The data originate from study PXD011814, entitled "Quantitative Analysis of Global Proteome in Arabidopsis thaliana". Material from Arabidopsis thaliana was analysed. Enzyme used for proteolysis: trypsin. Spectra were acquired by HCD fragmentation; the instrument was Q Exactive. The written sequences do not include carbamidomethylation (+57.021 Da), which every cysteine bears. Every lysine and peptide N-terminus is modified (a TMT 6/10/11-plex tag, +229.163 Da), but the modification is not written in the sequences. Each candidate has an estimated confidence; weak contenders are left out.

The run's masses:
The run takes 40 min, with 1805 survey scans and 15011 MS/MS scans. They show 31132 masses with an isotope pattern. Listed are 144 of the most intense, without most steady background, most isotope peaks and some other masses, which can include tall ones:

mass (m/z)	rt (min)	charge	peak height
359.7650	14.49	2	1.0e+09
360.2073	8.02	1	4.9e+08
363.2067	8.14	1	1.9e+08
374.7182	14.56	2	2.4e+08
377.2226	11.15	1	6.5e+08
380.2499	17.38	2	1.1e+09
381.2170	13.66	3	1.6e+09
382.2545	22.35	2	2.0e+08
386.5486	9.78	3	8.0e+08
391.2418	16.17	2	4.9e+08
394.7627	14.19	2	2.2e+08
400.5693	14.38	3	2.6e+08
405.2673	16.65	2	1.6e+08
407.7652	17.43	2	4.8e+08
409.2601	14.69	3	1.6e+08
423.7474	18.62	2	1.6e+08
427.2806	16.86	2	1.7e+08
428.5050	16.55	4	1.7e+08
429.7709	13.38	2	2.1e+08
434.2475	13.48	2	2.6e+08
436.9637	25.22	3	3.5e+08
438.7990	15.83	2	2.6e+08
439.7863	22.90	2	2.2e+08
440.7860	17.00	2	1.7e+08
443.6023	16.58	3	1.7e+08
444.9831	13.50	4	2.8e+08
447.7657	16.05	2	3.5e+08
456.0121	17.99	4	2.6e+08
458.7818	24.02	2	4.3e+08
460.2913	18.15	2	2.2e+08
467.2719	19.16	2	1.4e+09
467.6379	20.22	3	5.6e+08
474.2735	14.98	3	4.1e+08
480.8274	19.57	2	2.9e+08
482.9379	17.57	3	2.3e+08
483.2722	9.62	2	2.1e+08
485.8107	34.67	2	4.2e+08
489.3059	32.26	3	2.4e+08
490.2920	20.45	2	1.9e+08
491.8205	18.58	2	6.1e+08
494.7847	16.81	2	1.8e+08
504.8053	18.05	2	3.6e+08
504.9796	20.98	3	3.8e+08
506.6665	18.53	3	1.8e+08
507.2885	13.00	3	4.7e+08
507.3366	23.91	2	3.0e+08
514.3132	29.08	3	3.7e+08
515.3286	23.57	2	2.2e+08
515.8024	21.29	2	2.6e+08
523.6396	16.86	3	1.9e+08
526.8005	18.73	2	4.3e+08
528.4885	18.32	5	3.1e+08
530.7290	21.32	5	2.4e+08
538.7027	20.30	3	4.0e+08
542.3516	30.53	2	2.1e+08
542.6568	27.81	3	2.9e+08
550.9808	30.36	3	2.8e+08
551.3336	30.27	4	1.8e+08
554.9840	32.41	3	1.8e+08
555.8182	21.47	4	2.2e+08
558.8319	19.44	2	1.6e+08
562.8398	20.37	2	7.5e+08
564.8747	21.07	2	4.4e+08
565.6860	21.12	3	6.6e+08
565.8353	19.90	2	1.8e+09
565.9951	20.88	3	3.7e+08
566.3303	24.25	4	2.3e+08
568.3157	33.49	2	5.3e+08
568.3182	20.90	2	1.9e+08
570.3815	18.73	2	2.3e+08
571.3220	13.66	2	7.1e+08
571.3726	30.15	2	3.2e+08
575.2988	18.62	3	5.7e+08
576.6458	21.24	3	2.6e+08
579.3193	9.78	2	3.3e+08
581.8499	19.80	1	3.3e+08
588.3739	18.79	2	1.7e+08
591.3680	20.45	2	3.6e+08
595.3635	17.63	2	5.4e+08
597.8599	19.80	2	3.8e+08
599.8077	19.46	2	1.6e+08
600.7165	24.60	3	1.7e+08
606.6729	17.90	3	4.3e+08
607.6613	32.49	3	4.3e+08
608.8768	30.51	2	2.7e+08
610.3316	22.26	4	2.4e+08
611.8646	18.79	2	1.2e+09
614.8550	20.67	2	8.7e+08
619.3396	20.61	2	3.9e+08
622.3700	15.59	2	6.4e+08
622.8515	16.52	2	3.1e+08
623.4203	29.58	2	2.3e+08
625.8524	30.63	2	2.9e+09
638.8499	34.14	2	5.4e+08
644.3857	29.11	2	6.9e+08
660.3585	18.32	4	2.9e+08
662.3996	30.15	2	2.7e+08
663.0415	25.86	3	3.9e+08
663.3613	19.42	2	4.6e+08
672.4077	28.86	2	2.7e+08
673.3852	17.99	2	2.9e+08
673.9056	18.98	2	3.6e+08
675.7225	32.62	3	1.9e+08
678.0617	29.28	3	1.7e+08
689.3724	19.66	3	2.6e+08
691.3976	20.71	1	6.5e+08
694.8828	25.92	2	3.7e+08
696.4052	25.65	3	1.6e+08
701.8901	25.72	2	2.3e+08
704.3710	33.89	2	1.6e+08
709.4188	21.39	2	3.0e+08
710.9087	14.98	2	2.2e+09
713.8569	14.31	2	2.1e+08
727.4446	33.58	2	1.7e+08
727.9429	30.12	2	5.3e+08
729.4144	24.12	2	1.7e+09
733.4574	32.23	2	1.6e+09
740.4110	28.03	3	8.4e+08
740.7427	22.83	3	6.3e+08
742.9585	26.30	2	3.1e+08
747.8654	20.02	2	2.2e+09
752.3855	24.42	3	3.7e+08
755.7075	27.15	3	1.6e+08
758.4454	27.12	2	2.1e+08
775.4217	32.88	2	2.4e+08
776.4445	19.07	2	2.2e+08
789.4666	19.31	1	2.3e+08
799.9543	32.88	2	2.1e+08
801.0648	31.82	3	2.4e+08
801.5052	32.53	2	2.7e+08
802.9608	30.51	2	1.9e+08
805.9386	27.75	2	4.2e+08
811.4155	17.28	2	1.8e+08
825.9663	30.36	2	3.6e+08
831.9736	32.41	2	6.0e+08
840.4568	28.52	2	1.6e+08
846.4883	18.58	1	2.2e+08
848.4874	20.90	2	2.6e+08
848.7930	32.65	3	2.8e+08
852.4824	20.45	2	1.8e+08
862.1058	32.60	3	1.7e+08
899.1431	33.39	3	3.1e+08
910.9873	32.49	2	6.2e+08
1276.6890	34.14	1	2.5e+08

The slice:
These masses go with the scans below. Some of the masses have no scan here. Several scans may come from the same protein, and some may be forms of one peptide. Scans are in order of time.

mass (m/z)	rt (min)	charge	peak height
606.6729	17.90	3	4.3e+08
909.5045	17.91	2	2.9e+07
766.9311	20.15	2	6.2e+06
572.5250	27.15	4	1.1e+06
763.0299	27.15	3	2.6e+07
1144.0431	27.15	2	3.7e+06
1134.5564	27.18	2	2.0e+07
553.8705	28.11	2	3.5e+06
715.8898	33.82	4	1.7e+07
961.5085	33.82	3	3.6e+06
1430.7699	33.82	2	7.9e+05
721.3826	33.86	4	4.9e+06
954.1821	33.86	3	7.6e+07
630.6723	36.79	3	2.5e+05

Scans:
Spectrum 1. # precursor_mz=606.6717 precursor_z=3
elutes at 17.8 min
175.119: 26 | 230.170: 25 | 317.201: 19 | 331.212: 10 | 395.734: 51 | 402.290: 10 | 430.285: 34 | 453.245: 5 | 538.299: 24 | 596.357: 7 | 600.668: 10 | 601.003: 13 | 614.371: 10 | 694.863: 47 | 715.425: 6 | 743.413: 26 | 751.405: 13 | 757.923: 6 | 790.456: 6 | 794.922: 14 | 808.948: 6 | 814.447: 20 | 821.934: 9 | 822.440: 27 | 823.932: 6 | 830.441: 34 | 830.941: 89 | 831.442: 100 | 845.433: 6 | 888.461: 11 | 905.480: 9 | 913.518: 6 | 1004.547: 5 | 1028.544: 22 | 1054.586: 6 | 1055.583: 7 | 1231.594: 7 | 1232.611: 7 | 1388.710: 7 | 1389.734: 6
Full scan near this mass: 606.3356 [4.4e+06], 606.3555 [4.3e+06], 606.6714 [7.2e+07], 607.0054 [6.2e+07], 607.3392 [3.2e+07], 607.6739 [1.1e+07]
Suggested sequence: SLPSEAVDEKER - 99%
Assigned peaks: 175.119 [y1]; 331.212 [y3(2+)]; 790.456 [y4]; 395.734 [y4(2+)]; 905.480 [y5]; 453.245 [y5(2+)]; 1004.547 [y6]; 538.299 [y7(2+)]; 1388.710 [y10]; 694.863 [y10(2+)]; 751.405 [y11(2+)]; 317.201 [b1]; 430.285 [b2]; 614.371 [b4]; 743.413 [b5]; 814.447 [b6]; 913.518 [b7]; 1028.544 [b8]; 757.923 [b10(2+)]; 822.440 [b11(2+)]; 888.461 [y5-17]; 596.357 [b4-18]; 402.290 [a2]; 600.668 [parent-18(3+)]; 230.170 [intact tag]; 601.003 [parent-18(3+) M+1]

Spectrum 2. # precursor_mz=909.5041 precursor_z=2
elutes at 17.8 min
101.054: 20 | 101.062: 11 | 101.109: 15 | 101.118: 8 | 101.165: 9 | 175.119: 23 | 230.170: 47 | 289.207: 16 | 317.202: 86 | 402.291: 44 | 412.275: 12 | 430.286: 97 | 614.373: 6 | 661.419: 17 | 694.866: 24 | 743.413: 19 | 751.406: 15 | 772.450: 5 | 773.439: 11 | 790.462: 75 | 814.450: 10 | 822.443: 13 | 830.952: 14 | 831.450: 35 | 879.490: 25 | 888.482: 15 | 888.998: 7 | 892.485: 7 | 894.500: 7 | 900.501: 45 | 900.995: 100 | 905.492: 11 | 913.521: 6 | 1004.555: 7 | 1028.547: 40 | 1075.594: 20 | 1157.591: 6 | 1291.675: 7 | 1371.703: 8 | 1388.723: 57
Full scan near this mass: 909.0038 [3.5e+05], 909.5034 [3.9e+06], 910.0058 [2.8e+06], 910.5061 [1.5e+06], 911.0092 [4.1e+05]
Same neutral mass as scan 1, in a different charge state and at about the same time. Recurring here: scan 1's b11(2+), y1, y4, y5, y6, y10, y10(2+) and y11(2+).
Suggested sequence: SLPSEAVDEKER - 99%
Assigned peaks: 175.119 [y1]; 661.419 [y3]; 790.462 [y4]; 905.492 [y5]; 1004.555 [y6]; 1075.594 [y7]; 1291.675 [y9]; 1388.723 [y10]; 694.866 [y10(2+)]; 751.406 [y11(2+)]; 317.202 [b1]; 430.286 [b2]; 614.373 [b4]; 743.413 [b5]; 814.450 [b6]; 913.521 [b7]; 1028.547 [b8]; 1157.591 [b9]; 822.443 [b11(2+)]; 772.450 [y4-18]; 773.439 [y4-17]; 1371.703 [y10-17]; 412.275 [b2-18]; 289.207 [a1]; 402.291 [a2]; 900.501 [parent-18(2+)]; 900.995 [parent-17(2+)]; 230.170 [intact tag]

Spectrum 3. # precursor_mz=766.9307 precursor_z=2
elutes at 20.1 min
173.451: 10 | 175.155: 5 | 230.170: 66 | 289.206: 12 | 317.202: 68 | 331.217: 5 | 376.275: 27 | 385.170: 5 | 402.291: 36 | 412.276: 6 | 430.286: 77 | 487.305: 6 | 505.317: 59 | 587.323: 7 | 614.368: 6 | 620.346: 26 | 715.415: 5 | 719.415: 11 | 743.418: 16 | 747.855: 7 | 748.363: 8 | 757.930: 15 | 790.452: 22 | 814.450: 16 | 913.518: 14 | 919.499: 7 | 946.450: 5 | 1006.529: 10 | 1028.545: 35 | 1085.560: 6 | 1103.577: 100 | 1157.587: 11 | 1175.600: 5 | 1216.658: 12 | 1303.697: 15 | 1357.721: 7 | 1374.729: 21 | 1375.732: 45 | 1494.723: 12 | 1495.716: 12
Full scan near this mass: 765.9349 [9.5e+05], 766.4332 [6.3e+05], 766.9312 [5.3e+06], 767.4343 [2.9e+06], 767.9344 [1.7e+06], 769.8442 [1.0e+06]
Relative to scan 1, the neutral mass is about 285.15 Da lighter. Recurring here: scan 1's b1, b2, b4, b5, b6, b7 and b8. Moved by the same mass: scan 1's y4 to 505.317 (y2 here), y5 to 620.346 (y3 here), y6 to 719.415 (y4 here), y10 to 1103.577 (y8 here).
Suggested sequence: SLPSEAVDEK - 99%
Assigned peaks: 376.275 [y1]; 505.317 [y2]; 620.346 [y3]; 719.415 [y4]; 790.452 [y5]; 919.499 [y6]; 1006.529 [y7]; 1103.577 [y8]; 1216.658 [y9]; 317.202 [b1]; 430.286 [b2]; 614.368 [b4]; 743.418 [b5]; 814.450 [b6]; 913.518 [b7]; 1028.545 [b8]; 1157.587 [b9]; 487.305 [y2-18]; 1085.560 [y8-18]; 412.276 [b2-18]; 289.206 [a1]; 402.291 [a2]; 715.415 [a5]; 757.930 [parent-18(2+)]; 385.170 [internal-PSEA]; 230.170 [intact tag]

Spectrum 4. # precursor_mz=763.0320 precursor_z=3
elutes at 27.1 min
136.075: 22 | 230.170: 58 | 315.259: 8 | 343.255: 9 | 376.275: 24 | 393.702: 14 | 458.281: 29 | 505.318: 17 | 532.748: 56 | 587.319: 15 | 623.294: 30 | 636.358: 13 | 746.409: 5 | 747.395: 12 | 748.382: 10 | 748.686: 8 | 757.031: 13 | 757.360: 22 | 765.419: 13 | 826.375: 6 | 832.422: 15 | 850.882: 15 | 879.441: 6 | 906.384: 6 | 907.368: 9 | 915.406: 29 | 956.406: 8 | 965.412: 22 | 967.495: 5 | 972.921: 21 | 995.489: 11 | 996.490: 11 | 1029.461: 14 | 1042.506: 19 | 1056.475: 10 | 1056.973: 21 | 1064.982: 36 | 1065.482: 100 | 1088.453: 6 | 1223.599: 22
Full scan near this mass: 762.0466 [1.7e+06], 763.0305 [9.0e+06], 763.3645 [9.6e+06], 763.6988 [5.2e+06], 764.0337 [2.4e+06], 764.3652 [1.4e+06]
Suggested sequence: LDESTGYIDYDQMEK plus a sodium ion in place of a proton (+21.982 Da), site not determined - 90%
Assigned peaks: 376.275 [y1]; 505.318 [y2]; 636.358 [y3]; 879.441 [y5]; 1042.506 [y6]; 850.882 [y12(2+)]; 915.406 [y13(2+)]; 972.921 [y14(2+)]; 343.255 [b1]; 458.281 [b2]; 587.319 [b3]; 832.422 [b6]; 995.489 [b7]; 746.409 [y4-18]; 747.395 [y4-17]; 315.259 [a1]; 967.495 [a7]; 757.031 [parent-18(3+)]; 757.360 [parent-17(3+)]; 136.075 [Imm-Y]; 230.170 [intact tag]; 996.490 [b7 M+1]

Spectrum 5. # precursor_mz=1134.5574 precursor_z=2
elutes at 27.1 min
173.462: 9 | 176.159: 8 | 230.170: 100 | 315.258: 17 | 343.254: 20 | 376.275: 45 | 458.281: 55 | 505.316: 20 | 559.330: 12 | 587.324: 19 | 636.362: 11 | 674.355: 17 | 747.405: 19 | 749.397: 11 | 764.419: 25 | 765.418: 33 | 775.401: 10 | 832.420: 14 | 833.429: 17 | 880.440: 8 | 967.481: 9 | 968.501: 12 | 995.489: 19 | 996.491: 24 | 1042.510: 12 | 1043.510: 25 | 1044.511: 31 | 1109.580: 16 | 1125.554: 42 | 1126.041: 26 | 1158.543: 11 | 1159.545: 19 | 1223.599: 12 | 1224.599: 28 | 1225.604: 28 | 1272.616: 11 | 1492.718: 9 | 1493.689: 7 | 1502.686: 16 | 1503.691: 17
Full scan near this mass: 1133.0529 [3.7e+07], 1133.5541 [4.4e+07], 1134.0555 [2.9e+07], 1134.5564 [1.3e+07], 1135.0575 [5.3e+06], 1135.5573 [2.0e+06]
Suggested sequence: LDESTGYIDYDQMEK selected as M+3 - 99%
Assigned peaks: 376.275 [y1]; 505.316 [y2]; 636.362 [y3]; 764.419 [y4]; 1042.510 [y6]; 343.254 [b1]; 458.281 [b2]; 587.324 [b3]; 674.355 [b4]; 775.401 [b5]; 832.420 [b6]; 995.489 [b7]; 1223.599 [b9]; 315.258 [a1]; 559.330 [a3]; 747.405 [a5]; 230.170 [intact tag]; 765.418 [y4 M+1]; 833.429 [b6 M+1]; 996.491 [b7 M+1]; 1043.510 [y6 M+1]; 1044.511 [y6 M+2]; 1224.599 [b9 M+1]; 1225.604 [b9 M+2]

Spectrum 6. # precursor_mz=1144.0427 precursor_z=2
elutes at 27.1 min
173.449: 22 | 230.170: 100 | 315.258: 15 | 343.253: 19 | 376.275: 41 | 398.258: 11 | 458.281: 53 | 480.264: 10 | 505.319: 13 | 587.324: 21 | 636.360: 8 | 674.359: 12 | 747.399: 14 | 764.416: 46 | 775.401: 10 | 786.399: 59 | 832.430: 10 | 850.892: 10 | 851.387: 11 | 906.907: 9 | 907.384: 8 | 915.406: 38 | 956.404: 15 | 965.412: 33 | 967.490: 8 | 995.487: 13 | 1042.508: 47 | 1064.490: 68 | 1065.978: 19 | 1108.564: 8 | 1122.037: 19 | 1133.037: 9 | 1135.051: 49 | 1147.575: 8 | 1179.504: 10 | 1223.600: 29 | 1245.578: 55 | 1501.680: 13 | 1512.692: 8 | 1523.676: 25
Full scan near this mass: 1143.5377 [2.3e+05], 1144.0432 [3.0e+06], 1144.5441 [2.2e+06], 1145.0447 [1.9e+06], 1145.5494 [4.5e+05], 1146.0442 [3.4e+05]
The same neutral mass as scan 4, at another charge and at about the same time. The peaks in common include that scan's b6, b7, y1, y2, y3, y6, y12(2+) and y13(2+).
Suggested sequence: LDESTGYIDYDQMEK and a sodium ion in place of a proton (+21.982 Da), position not fixed by the fragments - 90%
Assigned peaks: 376.275 [y1]; 505.319 [y2]; 636.360 [y3]; 764.416 [y4]; 1042.508 [y6]; 1179.504 [y7]; 1512.692 [y10]; 850.892 [y12(2+)]; 915.406 [y13(2+)]; 343.253 [b1]; 458.281 [b2]; 587.324 [b3]; 674.359 [b4]; 775.401 [b5]; 832.430 [b6]; 995.487 [b7]; 1108.564 [b8]; 1245.578 [b9]; 1523.676 [b11]; 747.399 [y4-17]; 315.258 [a1]; 967.490 [a7]; 1135.051 [parent-18(2+)]; 230.170 [intact tag]; 851.387 [y12(2+) M+1]

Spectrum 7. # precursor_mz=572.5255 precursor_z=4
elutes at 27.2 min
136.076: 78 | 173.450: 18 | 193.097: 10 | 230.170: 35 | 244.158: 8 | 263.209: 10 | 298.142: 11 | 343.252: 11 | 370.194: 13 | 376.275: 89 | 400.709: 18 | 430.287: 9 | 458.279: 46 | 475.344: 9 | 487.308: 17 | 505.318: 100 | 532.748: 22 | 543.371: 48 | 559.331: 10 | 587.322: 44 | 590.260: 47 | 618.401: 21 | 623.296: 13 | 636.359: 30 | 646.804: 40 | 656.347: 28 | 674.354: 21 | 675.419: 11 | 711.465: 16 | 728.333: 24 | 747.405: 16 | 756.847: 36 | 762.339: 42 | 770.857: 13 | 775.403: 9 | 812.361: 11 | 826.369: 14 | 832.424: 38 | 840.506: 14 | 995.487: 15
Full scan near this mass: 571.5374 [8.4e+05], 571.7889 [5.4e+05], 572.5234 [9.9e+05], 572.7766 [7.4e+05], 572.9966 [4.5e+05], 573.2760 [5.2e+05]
Same neutral mass as scan 4, at another charge and at about the same time. The peaks in common include scan 4's b1, b2, b3, b6, b7, y1, y2 and y3.
Suggested sequence: LDESTGYIDYDQMEK with a sodium ion in place of a proton (+21.982 Da); the site is not settled - 90%
Assigned peaks: 376.275 [y1]; 505.318 [y2]; 636.359 [y3]; 590.260 [y7(2+)]; 646.804 [y8(2+)]; 728.333 [y9(2+)]; 756.847 [y10(2+)]; 343.252 [b1]; 458.279 [b2]; 587.322 [b3]; 674.354 [b4]; 775.403 [b5]; 832.424 [b6]; 995.487 [b7]; 487.308 [y2-18]; 244.158 [y2-18(2+)]; 656.347 [b4-18]; 430.287 [a2]; 559.331 [a3]; 747.405 [a5]; 136.076 [Imm-Y]; 230.170 [intact tag]

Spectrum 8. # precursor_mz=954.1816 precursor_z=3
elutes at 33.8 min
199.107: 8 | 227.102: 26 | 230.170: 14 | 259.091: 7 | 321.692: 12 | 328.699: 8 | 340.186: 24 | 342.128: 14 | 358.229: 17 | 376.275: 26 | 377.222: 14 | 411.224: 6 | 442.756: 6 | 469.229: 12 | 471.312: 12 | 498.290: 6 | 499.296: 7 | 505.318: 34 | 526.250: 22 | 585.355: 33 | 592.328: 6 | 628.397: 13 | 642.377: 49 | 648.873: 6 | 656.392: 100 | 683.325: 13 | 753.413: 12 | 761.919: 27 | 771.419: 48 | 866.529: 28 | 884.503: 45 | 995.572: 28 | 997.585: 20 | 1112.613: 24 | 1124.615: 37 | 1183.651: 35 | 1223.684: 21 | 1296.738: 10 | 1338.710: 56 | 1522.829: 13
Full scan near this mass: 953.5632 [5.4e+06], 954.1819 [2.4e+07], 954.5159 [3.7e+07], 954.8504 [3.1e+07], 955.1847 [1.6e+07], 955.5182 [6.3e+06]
Suggested sequence: QLNAPLEEVDPEIADIIEHEK - 99%
Assigned peaks: 376.275 [y1]; 505.318 [y2]; 642.377 [y3]; 321.692 [y3(2+)]; 771.419 [y4]; 884.503 [y5]; 442.756 [y5(2+)]; 997.585 [y6]; 499.296 [y6(2+)]; 1112.613 [y7]; 1183.651 [y8]; 592.328 [y8(2+)]; 1296.738 [y9]; 648.873 [y9(2+)]; 1522.829 [y11]; 761.919 [y11(2+)]; 358.229 [b1]; 471.312 [b2]; 585.355 [b3]; 656.392 [b4]; 866.529 [b6]; 995.572 [b7]; 1124.615 [b8]; 1223.684 [b9]; 1338.710 [b10]; 753.413 [y4-18]; 628.397 [a4]; 199.107 [internal-PE-28]; 227.102 [internal-PE]; 259.091 [internal-EE]; 340.186 [internal-PLE]; 342.128 [internal-DPE]; 411.224 [internal-APLE]; 469.229 [internal-PLEE]; 526.250 [internal-PEIAD]; 683.325 [internal-PLEEVD]; 230.170 [intact tag]

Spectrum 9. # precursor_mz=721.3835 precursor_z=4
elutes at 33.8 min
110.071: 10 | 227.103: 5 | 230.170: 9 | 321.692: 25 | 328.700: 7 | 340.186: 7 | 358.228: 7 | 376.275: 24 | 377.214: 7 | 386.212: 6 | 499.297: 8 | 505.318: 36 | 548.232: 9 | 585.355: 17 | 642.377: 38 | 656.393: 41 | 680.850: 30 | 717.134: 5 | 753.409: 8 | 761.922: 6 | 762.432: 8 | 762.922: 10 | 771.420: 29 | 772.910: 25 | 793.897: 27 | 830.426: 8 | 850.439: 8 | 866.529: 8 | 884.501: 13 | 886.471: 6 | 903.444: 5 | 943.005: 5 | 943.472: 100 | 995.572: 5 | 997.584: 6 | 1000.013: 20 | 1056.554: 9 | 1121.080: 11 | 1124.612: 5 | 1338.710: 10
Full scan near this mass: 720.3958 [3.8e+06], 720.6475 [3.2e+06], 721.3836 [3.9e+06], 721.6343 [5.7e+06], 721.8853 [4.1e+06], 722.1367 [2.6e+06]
Compared with scan 8, this peptide measures about 21.98 Da heavier. The peaks in common include scan 8's y2, y3, y3(2+), y4, y5, y6, y6(2+) and y11(2+).
Suggested sequence: QLNAPLEEVDPEIADIIEHEK with a sodium ion in place of a proton (+21.982 Da) (unlocalised) - 90%
Assigned peaks: 376.275 [y1]; 505.318 [y2]; 642.377 [y3]; 321.692 [y3(2+)]; 771.420 [y4]; 386.212 [y4(2+)]; 884.501 [y5]; 997.584 [y6]; 499.297 [y6(2+)]; 761.922 [y11(2+)]; 830.426 [y12(2+)]; 358.228 [b1]; 585.355 [b3]; 656.393 [b4]; 866.529 [b6]; 995.572 [b7]; 1124.612 [b8]; 753.409 [y4-18]; 717.134 [parent-17(4+)]; 227.103 [internal-PE]; 340.186 [internal-PLE]; 110.071 [Imm-H]; 230.170 [intact tag]

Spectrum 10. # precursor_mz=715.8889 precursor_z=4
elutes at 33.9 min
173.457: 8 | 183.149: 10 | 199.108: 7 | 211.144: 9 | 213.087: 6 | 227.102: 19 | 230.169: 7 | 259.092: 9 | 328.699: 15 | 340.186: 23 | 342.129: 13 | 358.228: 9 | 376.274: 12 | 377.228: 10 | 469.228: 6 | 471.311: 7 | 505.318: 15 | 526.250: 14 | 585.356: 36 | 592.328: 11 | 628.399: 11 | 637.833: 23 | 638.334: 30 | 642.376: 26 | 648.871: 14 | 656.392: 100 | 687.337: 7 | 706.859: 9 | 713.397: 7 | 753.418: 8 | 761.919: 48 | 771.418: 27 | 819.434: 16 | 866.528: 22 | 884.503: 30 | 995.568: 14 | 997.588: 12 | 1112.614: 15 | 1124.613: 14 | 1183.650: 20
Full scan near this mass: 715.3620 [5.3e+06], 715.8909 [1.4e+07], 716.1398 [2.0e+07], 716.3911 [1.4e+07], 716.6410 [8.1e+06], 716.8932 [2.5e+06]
Same neutral mass as scan 8, in a different charge state and at about the same time. Shared peaks include that scan's y4, y5, y6, y7, y8, y8(2+), y9(2+) and y11(2+).
Suggested sequence: QLNAPLEEVDPEIADIIEHEK - 99%
Assigned peaks: 376.274 [y1]; 505.318 [y2]; 642.376 [y3]; 771.418 [y4]; 884.503 [y5]; 997.588 [y6]; 1112.614 [y7]; 1183.650 [y8]; 592.328 [y8(2+)]; 648.871 [y9(2+)]; 713.397 [y10(2+)]; 761.919 [y11(2+)]; 819.434 [y12(2+)]; 358.228 [b1]; 471.311 [b2]; 585.356 [b3]; 656.392 [b4]; 866.528 [b6]; 995.568 [b7]; 1124.613 [b8]; 628.399 [a4]; 183.149 [internal-PL-28]; 199.108 [internal-PE-28]; 211.144 [internal-PL]; 213.087 [internal-DP]; 227.102 [internal-PE]; 259.092 [internal-EE]; 340.186 [internal-PLE]; 342.129 [internal-DPE]; 469.228 [internal-PLEE]; 526.250 [internal-PEIAD]; 230.169 [intact tag]

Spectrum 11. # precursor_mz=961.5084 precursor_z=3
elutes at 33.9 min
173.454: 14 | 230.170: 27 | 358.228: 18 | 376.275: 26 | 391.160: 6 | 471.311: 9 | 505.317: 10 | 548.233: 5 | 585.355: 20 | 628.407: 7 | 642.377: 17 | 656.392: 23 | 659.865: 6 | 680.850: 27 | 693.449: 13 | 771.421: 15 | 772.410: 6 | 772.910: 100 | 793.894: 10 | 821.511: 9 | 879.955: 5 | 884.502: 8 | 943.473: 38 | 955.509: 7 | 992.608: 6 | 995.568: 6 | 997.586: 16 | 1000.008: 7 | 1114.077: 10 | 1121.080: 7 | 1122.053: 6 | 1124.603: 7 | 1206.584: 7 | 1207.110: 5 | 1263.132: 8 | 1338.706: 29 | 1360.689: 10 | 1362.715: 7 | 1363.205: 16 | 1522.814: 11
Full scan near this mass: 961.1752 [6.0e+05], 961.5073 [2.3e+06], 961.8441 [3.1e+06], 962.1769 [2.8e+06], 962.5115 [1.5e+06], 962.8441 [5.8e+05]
Same neutral mass and time as scan 9, whose b4, b7, b8, y2, y3, y4, y5 and y6 are here too. So this is probably the same peptide, though this scan can't settle it alone.
Suggested sequence: no confident match

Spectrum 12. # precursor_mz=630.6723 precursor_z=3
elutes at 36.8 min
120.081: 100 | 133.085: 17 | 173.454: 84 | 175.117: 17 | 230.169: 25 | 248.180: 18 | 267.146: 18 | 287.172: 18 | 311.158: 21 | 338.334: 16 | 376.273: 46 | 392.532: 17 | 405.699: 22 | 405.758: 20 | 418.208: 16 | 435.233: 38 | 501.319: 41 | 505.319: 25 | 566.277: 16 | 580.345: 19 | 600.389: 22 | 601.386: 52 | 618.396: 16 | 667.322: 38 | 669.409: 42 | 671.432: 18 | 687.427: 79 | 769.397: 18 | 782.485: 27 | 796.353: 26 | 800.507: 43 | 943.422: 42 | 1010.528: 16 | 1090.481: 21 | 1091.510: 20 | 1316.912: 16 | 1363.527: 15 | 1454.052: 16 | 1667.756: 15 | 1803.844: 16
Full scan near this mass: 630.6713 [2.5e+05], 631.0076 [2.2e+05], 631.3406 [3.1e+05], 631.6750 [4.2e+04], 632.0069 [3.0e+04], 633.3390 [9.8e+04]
Suggested sequence: ISAVSIFFETMPYR - 99%
Assigned peaks: 175.117 [y1]; 435.233 [y3]; 566.277 [y4]; 667.322 [y5]; 796.353 [y6]; 943.422 [y7]; 1090.481 [y8]; 501.319 [b3]; 600.389 [b4]; 687.427 [b5]; 800.507 [b6]; 418.208 [y3-17]; 669.409 [b5-18]; 782.485 [b6-18]; 120.081 [Imm-F]; 230.169 [intact tag]

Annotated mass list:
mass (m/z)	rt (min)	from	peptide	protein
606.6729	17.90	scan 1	SLPSEAVDEKER	SHM1
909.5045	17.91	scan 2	SLPSEAVDEKER	SHM1
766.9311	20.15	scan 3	SLPSEAVDEK	SHM1
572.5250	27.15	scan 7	LDESTGYIDYDQMEK, carrying a sodium ion in place of a proton (+21.982 Da) at an undetermined site	SHM1
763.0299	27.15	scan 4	LDESTGYIDYDQMEK with a sodium ion in place of a proton (+21.982 Da) (unlocalised)	SHM1
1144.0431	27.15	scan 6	LDESTGYIDYDQMEK + a sodium ion in place of a proton (+21.982 Da) (site open)	SHM1
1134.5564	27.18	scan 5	LDESTGYIDYDQMEK selected as M+3	SHM1
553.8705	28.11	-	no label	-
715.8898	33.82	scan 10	QLNAPLEEVDPEIADIIEHEK	SHM1
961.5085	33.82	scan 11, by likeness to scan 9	QLNAPLEEVDPEIADIIEHEK with a sodium ion in place of a proton (+21.982 Da) (unlocalised)	SHM1
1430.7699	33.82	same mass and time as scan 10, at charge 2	QLNAPLEEVDPEIADIIEHEK	SHM1
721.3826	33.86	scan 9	QLNAPLEEVDPEIADIIEHEK + a sodium ion in place of a proton (+21.982 Da) (site open)	SHM1
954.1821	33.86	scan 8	QLNAPLEEVDPEIADIIEHEK	SHM1
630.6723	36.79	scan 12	ISAVSIFFETMPYR	SHM1 (or a close relative)

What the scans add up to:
- Scans 1, 2, 3, 4, 5, 6, 7, 8, 9, 10 and 12: 5 peptides of Serine hydroxymethyltransferase 1, mitochondrial (SHM1, Q9SZJ5). These scans cover residues 31-42, 50-70 and 189-217 of its 517 residues. 1 of the peptides could also come from a close relative.